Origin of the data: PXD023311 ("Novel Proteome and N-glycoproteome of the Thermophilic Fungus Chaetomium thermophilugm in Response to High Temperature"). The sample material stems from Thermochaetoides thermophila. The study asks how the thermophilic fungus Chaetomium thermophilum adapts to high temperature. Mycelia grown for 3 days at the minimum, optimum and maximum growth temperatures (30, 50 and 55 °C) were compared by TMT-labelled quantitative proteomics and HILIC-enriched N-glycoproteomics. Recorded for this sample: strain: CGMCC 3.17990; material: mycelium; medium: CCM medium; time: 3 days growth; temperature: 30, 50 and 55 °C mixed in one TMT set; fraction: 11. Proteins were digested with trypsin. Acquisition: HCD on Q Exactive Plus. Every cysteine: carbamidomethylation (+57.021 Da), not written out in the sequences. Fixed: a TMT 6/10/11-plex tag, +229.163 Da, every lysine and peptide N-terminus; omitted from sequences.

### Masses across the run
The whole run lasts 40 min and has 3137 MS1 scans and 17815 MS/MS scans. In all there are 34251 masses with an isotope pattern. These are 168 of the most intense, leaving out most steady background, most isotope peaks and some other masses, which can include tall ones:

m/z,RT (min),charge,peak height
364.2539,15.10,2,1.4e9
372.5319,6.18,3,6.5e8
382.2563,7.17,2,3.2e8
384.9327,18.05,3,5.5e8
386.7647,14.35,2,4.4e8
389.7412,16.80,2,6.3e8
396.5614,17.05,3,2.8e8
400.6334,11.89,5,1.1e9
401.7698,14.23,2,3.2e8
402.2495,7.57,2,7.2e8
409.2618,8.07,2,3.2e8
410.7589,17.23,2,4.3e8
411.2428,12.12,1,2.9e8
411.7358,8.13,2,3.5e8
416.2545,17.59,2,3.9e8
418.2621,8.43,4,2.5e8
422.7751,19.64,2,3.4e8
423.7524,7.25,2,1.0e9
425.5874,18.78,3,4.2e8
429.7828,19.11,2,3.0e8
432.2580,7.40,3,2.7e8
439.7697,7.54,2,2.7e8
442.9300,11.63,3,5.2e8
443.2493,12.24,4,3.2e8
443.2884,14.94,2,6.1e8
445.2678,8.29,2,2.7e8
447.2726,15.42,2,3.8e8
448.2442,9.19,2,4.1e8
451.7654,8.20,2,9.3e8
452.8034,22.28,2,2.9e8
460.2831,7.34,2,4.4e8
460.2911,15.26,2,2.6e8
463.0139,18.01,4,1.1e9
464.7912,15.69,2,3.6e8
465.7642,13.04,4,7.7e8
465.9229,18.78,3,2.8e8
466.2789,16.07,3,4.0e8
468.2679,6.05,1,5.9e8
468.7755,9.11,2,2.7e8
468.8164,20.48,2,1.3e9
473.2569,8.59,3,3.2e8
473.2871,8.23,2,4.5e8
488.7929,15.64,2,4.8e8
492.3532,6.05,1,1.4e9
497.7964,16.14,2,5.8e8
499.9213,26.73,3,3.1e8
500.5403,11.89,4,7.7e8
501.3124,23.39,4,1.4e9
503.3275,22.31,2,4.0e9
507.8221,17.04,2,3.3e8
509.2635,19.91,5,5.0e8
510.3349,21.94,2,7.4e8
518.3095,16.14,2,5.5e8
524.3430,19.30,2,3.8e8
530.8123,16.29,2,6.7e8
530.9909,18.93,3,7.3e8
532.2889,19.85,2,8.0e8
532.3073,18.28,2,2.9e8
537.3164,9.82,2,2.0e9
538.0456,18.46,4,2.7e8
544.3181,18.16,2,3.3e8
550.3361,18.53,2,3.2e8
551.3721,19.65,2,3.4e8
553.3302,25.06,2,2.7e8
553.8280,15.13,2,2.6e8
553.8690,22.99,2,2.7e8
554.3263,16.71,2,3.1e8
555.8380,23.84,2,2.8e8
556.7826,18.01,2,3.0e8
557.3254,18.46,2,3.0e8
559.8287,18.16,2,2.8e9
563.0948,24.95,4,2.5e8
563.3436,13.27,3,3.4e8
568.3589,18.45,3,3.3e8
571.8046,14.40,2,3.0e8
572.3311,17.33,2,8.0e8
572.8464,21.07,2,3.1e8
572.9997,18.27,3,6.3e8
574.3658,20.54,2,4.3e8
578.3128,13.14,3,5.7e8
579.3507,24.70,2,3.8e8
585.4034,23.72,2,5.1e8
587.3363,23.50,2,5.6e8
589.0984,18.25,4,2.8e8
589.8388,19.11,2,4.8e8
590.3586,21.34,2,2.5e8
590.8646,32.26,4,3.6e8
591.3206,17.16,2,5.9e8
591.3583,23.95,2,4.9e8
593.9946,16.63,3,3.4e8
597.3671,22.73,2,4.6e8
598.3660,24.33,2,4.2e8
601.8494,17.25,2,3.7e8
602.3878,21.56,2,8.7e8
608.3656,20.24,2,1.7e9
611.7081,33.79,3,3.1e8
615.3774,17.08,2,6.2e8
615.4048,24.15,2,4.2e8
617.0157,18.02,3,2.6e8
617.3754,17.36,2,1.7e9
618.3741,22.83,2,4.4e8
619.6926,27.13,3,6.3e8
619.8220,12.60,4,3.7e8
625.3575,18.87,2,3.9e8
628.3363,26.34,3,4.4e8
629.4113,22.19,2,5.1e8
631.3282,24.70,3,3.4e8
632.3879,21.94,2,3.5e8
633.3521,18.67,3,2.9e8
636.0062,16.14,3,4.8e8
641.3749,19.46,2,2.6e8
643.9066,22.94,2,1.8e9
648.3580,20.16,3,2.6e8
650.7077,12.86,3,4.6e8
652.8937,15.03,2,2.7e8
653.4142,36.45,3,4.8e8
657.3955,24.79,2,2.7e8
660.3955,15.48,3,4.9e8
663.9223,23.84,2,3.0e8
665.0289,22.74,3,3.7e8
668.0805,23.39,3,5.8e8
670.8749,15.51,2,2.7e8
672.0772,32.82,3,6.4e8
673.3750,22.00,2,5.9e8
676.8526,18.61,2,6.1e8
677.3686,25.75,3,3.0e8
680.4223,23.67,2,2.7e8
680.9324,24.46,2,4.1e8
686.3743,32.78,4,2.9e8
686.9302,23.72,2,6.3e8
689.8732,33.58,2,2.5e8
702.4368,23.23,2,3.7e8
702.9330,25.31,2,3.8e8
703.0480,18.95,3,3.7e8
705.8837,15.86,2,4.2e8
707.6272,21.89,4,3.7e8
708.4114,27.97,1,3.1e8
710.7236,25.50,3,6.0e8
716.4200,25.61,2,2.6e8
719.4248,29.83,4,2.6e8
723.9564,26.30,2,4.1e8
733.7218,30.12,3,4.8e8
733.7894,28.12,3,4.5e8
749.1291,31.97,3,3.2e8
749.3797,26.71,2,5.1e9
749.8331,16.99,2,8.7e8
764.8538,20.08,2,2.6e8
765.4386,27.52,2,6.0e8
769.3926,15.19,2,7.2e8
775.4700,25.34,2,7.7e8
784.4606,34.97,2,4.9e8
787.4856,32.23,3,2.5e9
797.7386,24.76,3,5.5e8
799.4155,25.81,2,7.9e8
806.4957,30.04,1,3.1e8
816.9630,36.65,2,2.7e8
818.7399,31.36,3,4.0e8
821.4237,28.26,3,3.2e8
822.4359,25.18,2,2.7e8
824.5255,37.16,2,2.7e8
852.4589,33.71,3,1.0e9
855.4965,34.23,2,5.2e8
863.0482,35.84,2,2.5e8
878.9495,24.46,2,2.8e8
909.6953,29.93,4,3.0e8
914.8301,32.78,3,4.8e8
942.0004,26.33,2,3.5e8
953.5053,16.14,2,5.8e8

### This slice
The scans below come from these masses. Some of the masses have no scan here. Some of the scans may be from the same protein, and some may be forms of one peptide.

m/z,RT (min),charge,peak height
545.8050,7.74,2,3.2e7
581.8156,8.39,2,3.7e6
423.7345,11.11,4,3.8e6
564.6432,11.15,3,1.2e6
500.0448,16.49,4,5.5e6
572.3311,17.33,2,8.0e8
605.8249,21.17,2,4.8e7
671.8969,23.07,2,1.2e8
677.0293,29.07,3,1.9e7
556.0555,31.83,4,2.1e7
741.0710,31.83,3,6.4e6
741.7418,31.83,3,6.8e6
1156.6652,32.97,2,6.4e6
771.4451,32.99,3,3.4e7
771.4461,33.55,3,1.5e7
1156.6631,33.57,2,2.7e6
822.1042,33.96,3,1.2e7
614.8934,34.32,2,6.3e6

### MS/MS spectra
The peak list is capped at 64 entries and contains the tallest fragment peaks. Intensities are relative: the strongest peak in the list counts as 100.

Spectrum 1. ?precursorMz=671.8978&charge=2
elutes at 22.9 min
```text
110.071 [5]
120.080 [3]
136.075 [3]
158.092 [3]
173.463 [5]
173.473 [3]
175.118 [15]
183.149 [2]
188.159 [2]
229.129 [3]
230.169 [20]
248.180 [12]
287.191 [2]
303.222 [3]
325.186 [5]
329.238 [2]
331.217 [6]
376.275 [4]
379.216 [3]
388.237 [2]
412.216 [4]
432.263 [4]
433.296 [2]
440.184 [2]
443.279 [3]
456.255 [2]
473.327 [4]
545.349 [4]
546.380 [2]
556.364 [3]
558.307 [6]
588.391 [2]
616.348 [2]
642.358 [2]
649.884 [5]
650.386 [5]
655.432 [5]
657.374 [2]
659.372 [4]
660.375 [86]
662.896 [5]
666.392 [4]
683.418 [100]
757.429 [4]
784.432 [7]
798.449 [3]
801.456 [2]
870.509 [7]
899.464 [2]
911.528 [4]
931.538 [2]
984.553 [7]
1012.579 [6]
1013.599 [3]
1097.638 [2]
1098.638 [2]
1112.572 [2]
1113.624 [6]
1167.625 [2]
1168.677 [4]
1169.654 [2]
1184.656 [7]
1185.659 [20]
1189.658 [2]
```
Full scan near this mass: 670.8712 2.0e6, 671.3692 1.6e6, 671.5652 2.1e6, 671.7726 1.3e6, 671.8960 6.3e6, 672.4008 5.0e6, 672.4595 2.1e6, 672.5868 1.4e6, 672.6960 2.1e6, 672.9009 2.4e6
Suggested sequence: TTLDPINLAR 0.99
Peaks accounted for: y1 (175.118), y6 (683.418), y7 (798.449), y8 (911.528), y9 (1012.579), b1 (331.217), b2 (432.263), b3 (545.349), b4 (660.375), b5 (757.429), b6 (870.509), b7 (984.553), b8 (1097.638), b9 (1168.677), y1-NH3 (158.092), y2-NH3 (229.129), y4-NH3 (456.255), y6-NH3 (666.392), b4-H2O (642.358), a1 (303.222), precursor-H2O^2 (662.896), int(PIN) (325.186), cleaved tag (230.169), b8+i (1098.638)

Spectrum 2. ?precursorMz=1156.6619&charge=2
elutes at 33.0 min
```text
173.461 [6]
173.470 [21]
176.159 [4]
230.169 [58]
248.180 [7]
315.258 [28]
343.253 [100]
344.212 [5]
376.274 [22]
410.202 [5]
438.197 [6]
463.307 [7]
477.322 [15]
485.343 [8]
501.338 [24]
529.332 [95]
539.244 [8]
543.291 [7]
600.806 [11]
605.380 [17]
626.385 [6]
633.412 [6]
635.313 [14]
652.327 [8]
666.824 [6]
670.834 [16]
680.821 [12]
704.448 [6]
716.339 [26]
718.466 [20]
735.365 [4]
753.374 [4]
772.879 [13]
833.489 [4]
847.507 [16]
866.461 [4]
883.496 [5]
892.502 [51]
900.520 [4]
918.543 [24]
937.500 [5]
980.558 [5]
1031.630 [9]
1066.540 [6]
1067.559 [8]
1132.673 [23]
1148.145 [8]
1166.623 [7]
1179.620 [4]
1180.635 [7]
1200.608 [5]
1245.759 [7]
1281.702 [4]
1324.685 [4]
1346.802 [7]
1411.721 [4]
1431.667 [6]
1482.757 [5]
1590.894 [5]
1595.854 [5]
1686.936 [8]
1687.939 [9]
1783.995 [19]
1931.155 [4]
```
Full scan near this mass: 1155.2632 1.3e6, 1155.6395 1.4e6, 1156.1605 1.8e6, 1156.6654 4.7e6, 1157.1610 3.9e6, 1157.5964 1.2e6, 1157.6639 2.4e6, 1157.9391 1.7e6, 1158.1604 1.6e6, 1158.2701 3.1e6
Suggested sequence: LWPPNETITLAELQTK 0.99
Peaks accounted for: y1 (376.274), y2 (477.322), y3 (605.380), y4 (718.466), y5 (847.507), y6 (918.543), y7 (1031.630), y8 (1132.673), y9 (1245.759), y10 (1346.802), y13 (1686.936), y14 (1783.995), y14^2 (892.502), b1 (343.253), b2 (529.332), b3 (626.385), b9 (1281.702), y14-H2O^2 (883.496), a1 (315.258), a2 (501.338), precursor-NH3^2 (1148.145), int(PPNE) (438.197), int(PPNET) (539.244), int(PPNETI) (652.327), cleaved tag (230.169), y13+i (1687.939)

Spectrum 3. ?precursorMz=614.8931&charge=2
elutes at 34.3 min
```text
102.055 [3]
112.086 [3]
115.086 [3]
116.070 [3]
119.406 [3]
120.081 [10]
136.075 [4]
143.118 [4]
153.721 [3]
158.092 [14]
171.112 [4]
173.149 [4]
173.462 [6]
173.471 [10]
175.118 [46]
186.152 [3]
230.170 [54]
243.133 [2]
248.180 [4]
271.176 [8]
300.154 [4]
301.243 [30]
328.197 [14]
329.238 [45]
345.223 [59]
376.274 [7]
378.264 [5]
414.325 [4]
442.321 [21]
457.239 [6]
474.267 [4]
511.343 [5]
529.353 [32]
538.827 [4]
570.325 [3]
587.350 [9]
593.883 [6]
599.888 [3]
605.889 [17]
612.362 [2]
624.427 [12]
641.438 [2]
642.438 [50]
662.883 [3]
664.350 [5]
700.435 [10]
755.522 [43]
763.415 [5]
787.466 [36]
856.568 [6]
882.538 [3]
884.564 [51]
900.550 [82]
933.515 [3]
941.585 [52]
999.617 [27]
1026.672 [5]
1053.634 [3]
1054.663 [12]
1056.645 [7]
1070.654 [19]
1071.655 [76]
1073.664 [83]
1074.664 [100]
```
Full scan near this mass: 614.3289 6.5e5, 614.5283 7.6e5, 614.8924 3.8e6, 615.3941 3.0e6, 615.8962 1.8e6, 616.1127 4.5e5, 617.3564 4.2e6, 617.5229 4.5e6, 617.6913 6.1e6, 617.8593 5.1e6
Suggested sequence: VLSILEGLR 0.99
Peaks accounted for: y1 (175.118), y3 (345.223), y4 (474.267), y5 (587.350), y6 (700.435), y7 (787.466), y8 (900.550), b1 (329.238), b2 (442.321), b3 (529.353), b4 (642.438), b5 (755.522), b6 (884.564), b7 (941.585), b8 (1054.663), y1-NH3 (158.092), y2-NH3 (271.176), y3-NH3 (328.197), y4-NH3 (457.239), y5-NH3 (570.325), y8-H2O (882.538), b3-H2O (511.343), b4-H2O (624.427), a1 (301.243), a2 (414.325), a6 (856.568), a8 (1026.672), precursor-H2O^2 (605.889), int(GL-CO) (143.118), int(GL) (171.112), int(LE) (243.133), int(LEG) (300.154), immonium E (102.055), immonium R-NH3 (112.086), cleaved tag (230.170)

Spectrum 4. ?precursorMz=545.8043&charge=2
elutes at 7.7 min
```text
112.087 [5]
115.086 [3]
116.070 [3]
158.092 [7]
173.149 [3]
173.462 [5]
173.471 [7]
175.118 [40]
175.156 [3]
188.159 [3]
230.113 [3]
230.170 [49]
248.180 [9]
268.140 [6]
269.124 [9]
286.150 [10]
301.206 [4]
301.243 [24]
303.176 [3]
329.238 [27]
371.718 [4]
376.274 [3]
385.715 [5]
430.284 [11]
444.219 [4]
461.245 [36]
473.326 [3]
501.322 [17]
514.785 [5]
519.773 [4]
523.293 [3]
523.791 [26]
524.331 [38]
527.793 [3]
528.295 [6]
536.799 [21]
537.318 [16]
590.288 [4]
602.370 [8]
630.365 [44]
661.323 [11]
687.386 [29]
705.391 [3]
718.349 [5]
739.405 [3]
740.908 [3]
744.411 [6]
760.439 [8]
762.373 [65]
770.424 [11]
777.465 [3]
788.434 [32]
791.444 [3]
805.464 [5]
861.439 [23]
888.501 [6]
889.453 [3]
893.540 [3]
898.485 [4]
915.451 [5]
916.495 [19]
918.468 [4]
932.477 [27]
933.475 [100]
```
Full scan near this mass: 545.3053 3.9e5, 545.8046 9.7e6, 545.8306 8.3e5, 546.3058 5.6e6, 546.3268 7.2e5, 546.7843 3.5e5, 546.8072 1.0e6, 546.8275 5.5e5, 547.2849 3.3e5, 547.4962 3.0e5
Suggested sequence: VTAEGTQR 0.99
Peaks accounted for: y1 (175.118), y2 (303.176), y4 (461.245), y5 (590.288), y6 (661.323), y7 (762.373), b1 (329.238), b2 (430.284), b3 (501.322), b4 (630.365), b5 (687.386), b6 (788.434), b7 (916.495), y1-NH3 (158.092), y2-NH3 (286.150), y4-NH3 (444.219), b6-H2O (770.424), b7-H2O (898.485), a1 (301.243), a3 (473.326), a4 (602.370), a6 (760.439), a7 (888.501), precursor-H2O^2 (536.799), int(TQ) (230.113), immonium R-NH3 (112.087), cleaved tag (230.170)

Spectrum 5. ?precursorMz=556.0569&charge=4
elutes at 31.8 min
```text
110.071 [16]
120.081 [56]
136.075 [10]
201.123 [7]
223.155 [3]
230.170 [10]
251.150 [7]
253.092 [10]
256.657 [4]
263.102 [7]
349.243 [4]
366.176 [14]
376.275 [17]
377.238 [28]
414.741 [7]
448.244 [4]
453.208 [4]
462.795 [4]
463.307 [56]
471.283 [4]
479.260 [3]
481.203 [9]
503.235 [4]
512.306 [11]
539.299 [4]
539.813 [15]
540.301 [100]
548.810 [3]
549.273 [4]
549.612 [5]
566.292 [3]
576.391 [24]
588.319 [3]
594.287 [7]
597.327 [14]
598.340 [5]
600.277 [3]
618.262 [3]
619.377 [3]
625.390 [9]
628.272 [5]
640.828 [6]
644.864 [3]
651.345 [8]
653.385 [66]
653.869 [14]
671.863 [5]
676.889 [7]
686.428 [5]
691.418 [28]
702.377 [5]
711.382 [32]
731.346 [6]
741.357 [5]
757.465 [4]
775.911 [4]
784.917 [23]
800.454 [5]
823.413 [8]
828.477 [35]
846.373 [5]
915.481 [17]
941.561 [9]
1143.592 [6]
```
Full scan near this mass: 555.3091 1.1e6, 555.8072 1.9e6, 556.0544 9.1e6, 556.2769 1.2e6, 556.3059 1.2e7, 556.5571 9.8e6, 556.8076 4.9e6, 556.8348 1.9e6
Suggested sequence: FYIFDLDHLHDLSK 0.99
Peaks accounted for: y1 (376.275), y2 (463.307), y3 (576.391), y4 (691.418), y5 (828.477), y5^2 (414.741), y6 (941.561), y6^2 (471.283), y7^2 (539.813), y8^2 (597.327), y9^2 (653.869), y10^2 (711.382), y11^2 (784.917), b1 (377.238), b2 (540.301), b3 (653.385), b4 (800.454), b5 (915.481), b7 (1143.592), b8^2 (640.828), b11^2 (823.413), b11^3 (549.273), y2-H2O^2 (223.155), y8-H2O^2 (588.319), y9-H2O^2 (644.864), y10-H2O^2 (702.377), y11-H2O^2 (775.911), a1 (349.243), a2 (512.306), a3 (625.390), int(LS) (201.123), int(HL) (251.150), int(DH) (253.092), int(FD) (263.102), int(LDH) (366.176), int(HDLS) (453.208), int(LDHL) (479.260), int(DLDH) (481.203), int(DHLH) (503.235), immonium H (110.071), immonium F (120.081), immonium Y (136.075), cleaved tag (230.170), b11^3+i (549.612)

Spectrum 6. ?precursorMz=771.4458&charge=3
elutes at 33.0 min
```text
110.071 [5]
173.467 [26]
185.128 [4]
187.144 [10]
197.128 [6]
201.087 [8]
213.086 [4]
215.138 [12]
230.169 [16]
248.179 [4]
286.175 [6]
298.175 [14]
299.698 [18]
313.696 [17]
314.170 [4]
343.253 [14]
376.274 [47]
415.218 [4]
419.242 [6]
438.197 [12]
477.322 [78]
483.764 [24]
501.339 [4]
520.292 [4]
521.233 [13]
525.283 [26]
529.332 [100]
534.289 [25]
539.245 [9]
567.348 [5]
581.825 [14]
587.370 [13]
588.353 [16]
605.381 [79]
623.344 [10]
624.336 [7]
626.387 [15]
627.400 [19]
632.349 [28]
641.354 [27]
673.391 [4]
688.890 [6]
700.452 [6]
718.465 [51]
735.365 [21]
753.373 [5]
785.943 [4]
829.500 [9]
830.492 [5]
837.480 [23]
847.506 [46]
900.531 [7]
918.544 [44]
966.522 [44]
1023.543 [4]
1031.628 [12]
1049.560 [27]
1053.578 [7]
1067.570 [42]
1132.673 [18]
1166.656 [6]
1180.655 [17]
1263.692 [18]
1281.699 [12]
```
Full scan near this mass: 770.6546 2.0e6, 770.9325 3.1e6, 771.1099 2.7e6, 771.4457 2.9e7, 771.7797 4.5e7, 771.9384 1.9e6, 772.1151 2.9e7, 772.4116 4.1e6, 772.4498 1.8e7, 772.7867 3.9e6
The same neutral mass as scan 2, in a different charge state and at about the same time. Recurring here: that scan's y1, y2, y3, y4, y5, y6, y7 and y8.
Suggested sequence: LWPPNETITLAELQTK 0.99
Peaks accounted for: y1 (376.274), y2 (477.322), y3 (605.381), y4 (718.465), y5 (847.506), y6 (918.544), y7 (1031.628), y8 (1132.673), b1 (343.253), b2 (529.332), b3 (626.387), b5 (837.480), b6 (966.522), b7 (1067.570), b8 (1180.655), b9 (1281.699), y3-H2O (587.370), y3-NH3 (588.353), y4-H2O (700.452), y5-H2O (829.500), y6-H2O (900.531), b7-H2O (1049.560), b9-H2O (1263.692), a2 (501.339), int(LA) (185.128), int(TI-CO) (187.144), int(TI-H2O) (197.128), int(AE) (201.087), int(TI) (215.138), int(TLA) (286.175), int(LAE) (314.170), int(TLAE) (415.218), int(PPNE) (438.197), int(PPNET) (539.245), cleaved tag (230.169)

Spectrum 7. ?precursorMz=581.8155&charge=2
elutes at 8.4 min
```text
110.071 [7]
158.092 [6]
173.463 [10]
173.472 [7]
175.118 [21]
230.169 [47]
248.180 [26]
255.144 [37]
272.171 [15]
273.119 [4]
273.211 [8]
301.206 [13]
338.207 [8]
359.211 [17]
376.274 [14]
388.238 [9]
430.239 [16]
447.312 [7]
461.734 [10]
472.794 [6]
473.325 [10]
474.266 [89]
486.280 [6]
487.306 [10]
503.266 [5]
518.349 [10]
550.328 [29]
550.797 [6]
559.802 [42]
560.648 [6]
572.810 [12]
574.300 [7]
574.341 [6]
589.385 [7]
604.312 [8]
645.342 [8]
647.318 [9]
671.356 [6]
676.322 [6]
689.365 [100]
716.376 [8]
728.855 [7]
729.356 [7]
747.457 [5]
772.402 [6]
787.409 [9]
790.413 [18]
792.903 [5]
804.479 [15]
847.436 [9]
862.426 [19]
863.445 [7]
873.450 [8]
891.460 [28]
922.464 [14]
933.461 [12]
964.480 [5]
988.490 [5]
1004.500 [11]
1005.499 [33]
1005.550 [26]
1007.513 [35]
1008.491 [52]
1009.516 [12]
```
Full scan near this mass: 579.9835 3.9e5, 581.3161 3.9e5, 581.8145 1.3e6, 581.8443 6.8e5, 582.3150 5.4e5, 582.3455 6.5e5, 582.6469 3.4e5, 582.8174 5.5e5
Suggested sequence: ASVSDTTPR 0.99
Peaks accounted for: y1 (175.118), y2 (272.171), y4 (474.266), y6 (676.322), y8 (862.426), b1 (301.206), b2 (388.238), b3 (487.306), b4 (574.341), b5 (689.365), b6 (790.413), b7 (891.460), y1-NH3 (158.092), y2-NH3 (255.144), b5-H2O (671.356), b6-H2O (772.402), b7-H2O (873.450), a1 (273.211), precursor-H2O^2 (572.810), cleaved tag (230.169)

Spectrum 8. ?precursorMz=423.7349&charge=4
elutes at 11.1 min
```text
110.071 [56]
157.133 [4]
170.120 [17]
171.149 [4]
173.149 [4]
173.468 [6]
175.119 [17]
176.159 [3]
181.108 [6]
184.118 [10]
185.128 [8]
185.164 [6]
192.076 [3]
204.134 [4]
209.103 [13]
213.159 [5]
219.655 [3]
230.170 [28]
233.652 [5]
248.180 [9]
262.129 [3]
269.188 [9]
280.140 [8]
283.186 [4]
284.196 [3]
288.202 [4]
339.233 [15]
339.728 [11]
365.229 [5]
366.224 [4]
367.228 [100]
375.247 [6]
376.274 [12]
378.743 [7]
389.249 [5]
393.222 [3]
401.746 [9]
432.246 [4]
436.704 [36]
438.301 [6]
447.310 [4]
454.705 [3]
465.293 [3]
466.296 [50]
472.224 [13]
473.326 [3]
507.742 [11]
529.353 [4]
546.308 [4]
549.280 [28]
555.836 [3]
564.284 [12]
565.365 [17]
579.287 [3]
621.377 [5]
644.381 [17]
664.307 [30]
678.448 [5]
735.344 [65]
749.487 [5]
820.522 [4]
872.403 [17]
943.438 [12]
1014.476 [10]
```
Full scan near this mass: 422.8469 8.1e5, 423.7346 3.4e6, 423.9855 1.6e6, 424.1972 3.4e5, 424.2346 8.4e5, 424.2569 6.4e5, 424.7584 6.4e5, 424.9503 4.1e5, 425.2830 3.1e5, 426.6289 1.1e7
Suggested sequence: HVVLAAHADCTIR 0.99
Peaks accounted for: y1 (175.119), y2 (288.202), y3 (389.249), y4 (549.280), y5 (664.307), y6 (735.344), y7 (872.403), y7^2 (436.704), y8 (943.438), y8^2 (472.224), y9 (1014.476), y9^2 (507.742), y10^2 (564.284), b1 (367.228), b1^2 (184.118), b2 (466.296), b2^2 (233.652), b3 (565.365), b3^2 (283.186), b4 (678.448), b4^2 (339.728), b5 (749.487), b5^2 (375.247), b6 (820.522), a1 (339.233), a2 (438.301), int(LA-CO) (157.133), int(AH-CO) (181.108), int(LA) (185.128), int(VL-CO) (185.164), int(AH) (209.103), int(VL) (213.159), int(AAH) (280.140), int(VLA) (284.196), int(LAAH) (393.222), immonium H (110.071), cleaved tag (230.170)

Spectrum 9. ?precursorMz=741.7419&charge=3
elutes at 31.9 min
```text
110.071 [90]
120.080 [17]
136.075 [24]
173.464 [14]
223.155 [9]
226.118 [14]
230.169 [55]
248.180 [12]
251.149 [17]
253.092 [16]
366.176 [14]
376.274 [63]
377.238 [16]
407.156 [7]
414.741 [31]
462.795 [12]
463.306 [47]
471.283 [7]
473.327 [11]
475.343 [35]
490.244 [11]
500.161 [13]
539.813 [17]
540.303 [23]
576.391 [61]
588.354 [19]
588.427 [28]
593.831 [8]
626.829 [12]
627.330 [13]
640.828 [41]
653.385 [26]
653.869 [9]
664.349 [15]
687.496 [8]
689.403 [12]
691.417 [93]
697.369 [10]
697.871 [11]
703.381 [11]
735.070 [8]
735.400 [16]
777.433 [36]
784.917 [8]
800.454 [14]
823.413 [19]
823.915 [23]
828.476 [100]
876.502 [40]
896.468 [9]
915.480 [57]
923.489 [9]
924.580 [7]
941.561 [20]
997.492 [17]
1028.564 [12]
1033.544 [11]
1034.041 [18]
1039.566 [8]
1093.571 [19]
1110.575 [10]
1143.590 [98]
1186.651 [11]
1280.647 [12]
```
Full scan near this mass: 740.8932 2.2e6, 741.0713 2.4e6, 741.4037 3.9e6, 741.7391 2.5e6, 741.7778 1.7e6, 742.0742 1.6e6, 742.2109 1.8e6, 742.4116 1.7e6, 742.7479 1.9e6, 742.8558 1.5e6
Suggested sequence: FYIFDLDHLHDLSK picked at isotope +2 0.99
Peaks accounted for: y1 (376.274), y2 (463.306), y3 (576.391), y4 (691.417), y5 (828.476), y5^2 (414.741), y6 (941.561), y6^2 (471.283), y7^2 (539.813), y9^2 (653.869), y11^2 (784.917), b1 (377.238), b2 (540.303), b3 (653.385), b4 (800.454), b5 (915.480), b6 (1028.564), b7 (1143.590), b8 (1280.647), b8^2 (640.828), b9^2 (697.369), b11^2 (823.413), y2-H2O^2 (223.155), precursor-H2O^3 (735.070), precursor-NH3^3 (735.400), int(HL) (251.149), int(DH) (253.092), int(LDH) (366.176), immonium H (110.071), immonium F (120.080), immonium Y (136.075), cleaved tag (230.169), b9^2+i (697.871), b11^2+i (823.915)

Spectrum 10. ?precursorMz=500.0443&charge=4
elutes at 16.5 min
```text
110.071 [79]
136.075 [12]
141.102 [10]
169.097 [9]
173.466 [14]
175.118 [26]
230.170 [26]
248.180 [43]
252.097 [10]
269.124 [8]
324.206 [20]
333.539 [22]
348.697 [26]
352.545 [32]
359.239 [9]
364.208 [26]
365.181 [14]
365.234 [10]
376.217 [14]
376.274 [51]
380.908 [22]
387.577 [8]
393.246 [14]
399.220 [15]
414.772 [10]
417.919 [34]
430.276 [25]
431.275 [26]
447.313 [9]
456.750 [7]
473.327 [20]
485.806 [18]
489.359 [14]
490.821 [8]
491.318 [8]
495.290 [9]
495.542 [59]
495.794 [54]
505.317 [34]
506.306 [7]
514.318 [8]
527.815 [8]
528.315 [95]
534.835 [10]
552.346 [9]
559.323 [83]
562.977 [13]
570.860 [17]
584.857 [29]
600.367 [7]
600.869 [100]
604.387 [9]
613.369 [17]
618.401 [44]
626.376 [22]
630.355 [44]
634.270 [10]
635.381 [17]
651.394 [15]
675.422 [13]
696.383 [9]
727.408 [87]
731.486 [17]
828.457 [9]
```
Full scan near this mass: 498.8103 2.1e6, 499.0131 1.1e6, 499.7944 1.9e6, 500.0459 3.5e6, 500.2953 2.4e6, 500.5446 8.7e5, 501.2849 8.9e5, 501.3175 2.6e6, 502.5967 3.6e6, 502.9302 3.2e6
Suggested sequence: VTEHTPLKVEVMR 0.99
Peaks accounted for: y1 (175.118), y6^2 (495.794), y7^2 (552.346), y8^2 (600.869), y9^2 (651.394), b3 (559.323), b4 (696.383), b4^2 (348.697), b5^2 (399.220), b7-H2O^2 (495.290), precursor-H2O^4 (495.542), immonium H (110.071), cleaved tag (230.170)

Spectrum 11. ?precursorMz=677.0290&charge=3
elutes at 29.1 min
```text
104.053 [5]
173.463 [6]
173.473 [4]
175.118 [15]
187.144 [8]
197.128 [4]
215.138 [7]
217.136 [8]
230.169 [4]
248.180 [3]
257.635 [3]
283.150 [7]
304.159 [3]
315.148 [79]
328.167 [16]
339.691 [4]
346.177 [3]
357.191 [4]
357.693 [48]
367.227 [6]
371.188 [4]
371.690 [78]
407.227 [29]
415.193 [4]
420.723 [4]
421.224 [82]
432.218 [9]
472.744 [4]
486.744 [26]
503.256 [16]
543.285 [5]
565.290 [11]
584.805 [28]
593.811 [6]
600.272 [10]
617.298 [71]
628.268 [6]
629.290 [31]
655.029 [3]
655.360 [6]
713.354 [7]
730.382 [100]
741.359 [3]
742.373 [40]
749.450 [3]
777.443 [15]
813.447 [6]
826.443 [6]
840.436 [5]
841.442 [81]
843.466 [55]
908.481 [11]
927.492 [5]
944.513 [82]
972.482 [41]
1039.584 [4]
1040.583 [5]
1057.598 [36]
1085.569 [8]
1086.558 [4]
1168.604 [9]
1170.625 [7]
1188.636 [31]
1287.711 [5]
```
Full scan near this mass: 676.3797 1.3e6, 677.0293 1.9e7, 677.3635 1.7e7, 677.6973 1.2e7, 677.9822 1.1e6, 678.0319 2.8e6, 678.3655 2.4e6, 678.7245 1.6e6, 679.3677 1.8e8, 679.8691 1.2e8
Suggested sequence: HM(ox)DLVMLTLLNAQER 0.99
Peaks accounted for: y1 (175.118), y2 (304.159), y3 (432.218), y4 (503.256), y5 (617.298), y6 (730.382), y7 (843.466), y8 (944.513), y9 (1057.598), y10 (1188.636), y11 (1287.711), b1 (367.227), b2^2 (257.635), b3 (629.290), b3^2 (315.148), b4 (742.373), b4^2 (371.690), b5 (841.442), b5^2 (421.224), b6 (972.482), b6^2 (486.744), b7 (1085.569), b7^2 (543.285), b8^2 (593.811), y3-NH3 (415.193), y5-NH3 (600.272), y6-NH3 (713.354), y7-NH3 (826.443), y8-NH3 (927.492), y9-H2O (1039.584), y10-H2O (1170.625), b3-CH4SO (565.290), b5-CH4SO (777.443), b6-CH4SO (908.481), b8-H2O (1168.604), b8-H2O^2 (584.805), a5 (813.447), int(LT-CO) (187.144), int(LT-H2O) (197.128), int(LT) (215.138), int(MLT-H2O) (328.167), int(MLT) (346.177), immonium M (104.053), cleaved tag (230.169), y9-H2O+i (1040.583)

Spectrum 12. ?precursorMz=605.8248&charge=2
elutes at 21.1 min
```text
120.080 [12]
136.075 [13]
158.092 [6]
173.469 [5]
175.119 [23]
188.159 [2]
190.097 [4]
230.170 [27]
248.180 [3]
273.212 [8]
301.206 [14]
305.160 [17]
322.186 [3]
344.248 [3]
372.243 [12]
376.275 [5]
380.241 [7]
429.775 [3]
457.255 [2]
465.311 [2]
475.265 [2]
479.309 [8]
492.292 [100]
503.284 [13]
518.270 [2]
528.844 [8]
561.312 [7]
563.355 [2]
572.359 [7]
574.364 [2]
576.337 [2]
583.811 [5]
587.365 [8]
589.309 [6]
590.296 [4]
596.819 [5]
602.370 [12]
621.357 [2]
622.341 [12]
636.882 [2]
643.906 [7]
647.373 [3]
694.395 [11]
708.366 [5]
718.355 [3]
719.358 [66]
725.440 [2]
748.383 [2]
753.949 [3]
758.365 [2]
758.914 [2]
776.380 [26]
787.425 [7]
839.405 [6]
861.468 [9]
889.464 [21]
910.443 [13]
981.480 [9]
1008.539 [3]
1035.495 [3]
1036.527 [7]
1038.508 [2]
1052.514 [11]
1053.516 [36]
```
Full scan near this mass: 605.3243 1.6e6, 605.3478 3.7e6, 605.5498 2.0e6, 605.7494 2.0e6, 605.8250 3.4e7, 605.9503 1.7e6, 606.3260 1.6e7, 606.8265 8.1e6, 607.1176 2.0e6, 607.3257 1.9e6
Suggested sequence: AAMTN(deam)GIFR 0.99
Peaks accounted for: y1 (175.119), y2 (322.186), y4 (492.292), y6 (708.366), y7 (839.405), y8 (910.443), b1 (301.206), b2 (372.243), b3 (503.284), b5 (719.358), b6 (776.380), b7 (889.464), b8 (1036.527), y1-NH3 (158.092), y2-NH3 (305.160), y4-NH3 (475.265), y5-NH3 (590.296), b6-H2O (758.365), a1 (273.212), a2 (344.248), a6 (748.383), a7 (861.468), a8 (1008.539), precursor-H2O^2 (596.819), immonium F (120.080), cleaved tag (230.170)

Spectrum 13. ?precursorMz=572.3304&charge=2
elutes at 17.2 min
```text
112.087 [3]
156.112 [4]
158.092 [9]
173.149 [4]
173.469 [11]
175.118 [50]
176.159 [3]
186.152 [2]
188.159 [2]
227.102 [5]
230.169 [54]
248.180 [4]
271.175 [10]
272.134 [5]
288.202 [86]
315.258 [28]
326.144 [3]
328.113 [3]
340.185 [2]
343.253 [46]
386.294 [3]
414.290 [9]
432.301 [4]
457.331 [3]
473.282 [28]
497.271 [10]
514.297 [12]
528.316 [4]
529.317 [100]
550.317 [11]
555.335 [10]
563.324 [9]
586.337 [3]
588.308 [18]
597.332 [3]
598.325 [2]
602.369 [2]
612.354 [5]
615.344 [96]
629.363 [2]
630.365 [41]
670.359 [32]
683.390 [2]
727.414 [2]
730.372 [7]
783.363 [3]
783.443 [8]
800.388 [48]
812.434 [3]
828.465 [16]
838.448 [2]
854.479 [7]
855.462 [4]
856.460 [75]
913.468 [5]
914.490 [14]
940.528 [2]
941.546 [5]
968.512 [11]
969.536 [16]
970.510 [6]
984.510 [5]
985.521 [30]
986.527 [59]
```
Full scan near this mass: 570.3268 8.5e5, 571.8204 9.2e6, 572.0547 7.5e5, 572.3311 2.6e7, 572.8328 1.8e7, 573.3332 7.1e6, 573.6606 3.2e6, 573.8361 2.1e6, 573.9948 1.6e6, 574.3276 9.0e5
Suggested sequence: LADTPELR 0.99
Peaks accounted for: y1 (175.118), y2 (288.202), y4 (514.297), y5 (615.344), y6 (730.372), b1 (343.253), b2 (414.290), b3 (529.317), b4 (630.365), b5 (727.414), b6 (856.460), b7 (969.536), y1-NH3 (158.092), y2-NH3 (271.175), y4-NH3 (497.271), y5-H2O (597.332), b4-H2O (612.354), b6-H2O (838.448), a1 (315.258), a2 (386.294), a4 (602.369), a6 (828.465), a7 (941.546), precursor-H2O^2 (563.324), int(PE) (227.102), int(PEL) (340.185), immonium R-NH3 (112.087), cleaved tag (230.169)
Likely co-fragmented peptide: LPDDIANR [z=2] - y4 (473.282), b3 (555.335), y5 (588.308), b4 (670.359), b5 (783.443), y7 (800.388), b6 (854.479)

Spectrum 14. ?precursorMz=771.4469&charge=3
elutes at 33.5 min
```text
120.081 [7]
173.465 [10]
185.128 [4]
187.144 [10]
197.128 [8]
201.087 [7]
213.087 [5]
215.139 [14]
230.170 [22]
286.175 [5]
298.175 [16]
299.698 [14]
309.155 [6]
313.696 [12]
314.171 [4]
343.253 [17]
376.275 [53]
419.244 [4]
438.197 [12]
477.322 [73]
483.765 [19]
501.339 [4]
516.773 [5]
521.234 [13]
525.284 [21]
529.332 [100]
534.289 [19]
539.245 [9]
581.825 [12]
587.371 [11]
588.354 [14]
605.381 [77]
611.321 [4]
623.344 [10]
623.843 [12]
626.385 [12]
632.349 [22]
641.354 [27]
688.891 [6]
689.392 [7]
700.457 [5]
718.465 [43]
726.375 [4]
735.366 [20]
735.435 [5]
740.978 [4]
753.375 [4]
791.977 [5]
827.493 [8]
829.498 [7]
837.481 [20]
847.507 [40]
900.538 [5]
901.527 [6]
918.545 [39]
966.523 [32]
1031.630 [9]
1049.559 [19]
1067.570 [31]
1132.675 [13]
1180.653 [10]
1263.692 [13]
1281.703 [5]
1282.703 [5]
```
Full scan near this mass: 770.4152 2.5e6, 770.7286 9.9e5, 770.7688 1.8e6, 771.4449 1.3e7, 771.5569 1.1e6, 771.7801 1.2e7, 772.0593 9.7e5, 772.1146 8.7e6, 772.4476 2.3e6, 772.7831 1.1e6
Same precursor as scan 6. The peaks in common include that scan's y1, y2, y3, y4, y5, y6, y7 and y8.
Suggested sequence: LWPPNETITLAELQTK 0.99
Peaks accounted for: y1 (376.275), y2 (477.322), y3 (605.381), y4 (718.465), y5 (847.507), y6 (918.545), y7 (1031.630), y8 (1132.675), b1 (343.253), b2 (529.332), b3 (626.385), b5 (837.481), b6 (966.523), b7 (1067.570), b8 (1180.653), b9 (1281.703), y3-H2O (587.371), y3-NH3 (588.354), y4-H2O (700.457), y5-H2O (829.498), y6-H2O (900.538), b7-H2O (1049.559), b9-H2O (1263.692), a2 (501.339), int(LA) (185.128), int(TI-CO) (187.144), int(TI-H2O) (197.128), int(AE) (201.087), int(TI) (215.139), int(TLA) (286.175), int(PPN) (309.155), int(LAE) (314.171), int(PPNE) (438.197), int(PPNET) (539.245), cleaved tag (230.170), b9+i (1282.703)

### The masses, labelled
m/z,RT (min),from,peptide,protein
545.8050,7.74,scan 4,VTAEGTQR,Single-stranded DNA-binding protein (G0S604)
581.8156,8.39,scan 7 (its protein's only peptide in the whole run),ASVSDTTPR,Uncharacterized protein (G0SFM0) (rests on one peptide)
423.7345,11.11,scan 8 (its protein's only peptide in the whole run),HVVLAAHADCTIR,Lethal giant larvae (Lgl)-like C-terminal domain-containing protein (G0S2D5) (rests on one peptide)
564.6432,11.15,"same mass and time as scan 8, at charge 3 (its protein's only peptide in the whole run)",HVVLAAHADCTIR,Lethal giant larvae (Lgl)-like C-terminal domain-containing protein (G0S2D5) (rests on one peptide)
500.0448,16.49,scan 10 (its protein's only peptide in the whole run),VTEHTPLKVEVMR,DNA mismatch repair protein HSM3 N-terminal domain-containing protein (G0S4X4) (rests on one peptide)
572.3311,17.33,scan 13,LADTPELR,Single-stranded DNA-binding protein (G0S604)
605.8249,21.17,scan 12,AAMTN(deam)GIFR,O-methyltransferase C-terminal domain-containing protein (G0S1L6)
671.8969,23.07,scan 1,TTLDPINLAR,O-methyltransferase C-terminal domain-containing protein (G0S1L6)
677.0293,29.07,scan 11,HM(ox)DLVMLTLLNAQER,O-methyltransferase C-terminal domain-containing protein (G0S1L6)
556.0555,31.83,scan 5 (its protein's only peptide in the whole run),FYIFDLDHLHDLSK,C-8 sterol isomerase (G0SE32) (rests on one peptide)
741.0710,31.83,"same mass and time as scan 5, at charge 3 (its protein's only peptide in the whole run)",FYIFDLDHLHDLSK,C-8 sterol isomerase (G0SE32) (rests on one peptide)
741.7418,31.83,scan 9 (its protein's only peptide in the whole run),FYIFDLDHLHDLSK picked at isotope +2,C-8 sterol isomerase (G0SE32) (rests on one peptide)
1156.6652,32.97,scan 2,LWPPNETITLAELQTK,O-methyltransferase C-terminal domain-containing protein (G0S1L6)
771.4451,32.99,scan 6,LWPPNETITLAELQTK,O-methyltransferase C-terminal domain-containing protein (G0S1L6)
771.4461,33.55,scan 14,LWPPNETITLAELQTK,O-methyltransferase C-terminal domain-containing protein (G0S1L6)
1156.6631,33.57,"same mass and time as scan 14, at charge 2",LWPPNETITLAELQTK,O-methyltransferase C-terminal domain-containing protein (G0S1L6)
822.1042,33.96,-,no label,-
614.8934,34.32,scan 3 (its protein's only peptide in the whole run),VLSILEGLR,MPN domain-containing protein (G0S2U8) (rests on one peptide)

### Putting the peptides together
- Scans 1, 2, 6, 11, 12 and 14: 4 peptides of O-methyltransferase C-terminal domain-containing protein (CTHT_0014040, G0S1L6, Chaetomium thermophilum). These scans cover residues 179-204, 208-216 and 460-474 of its 523 residues.
- Scans 4 and 13: 2 peptides of Single-stranded DNA-binding protein (CTHT_0025560, G0S604, Chaetomium thermophilum). These scans cover residues 36-43 and 107-114 of its 149 residues.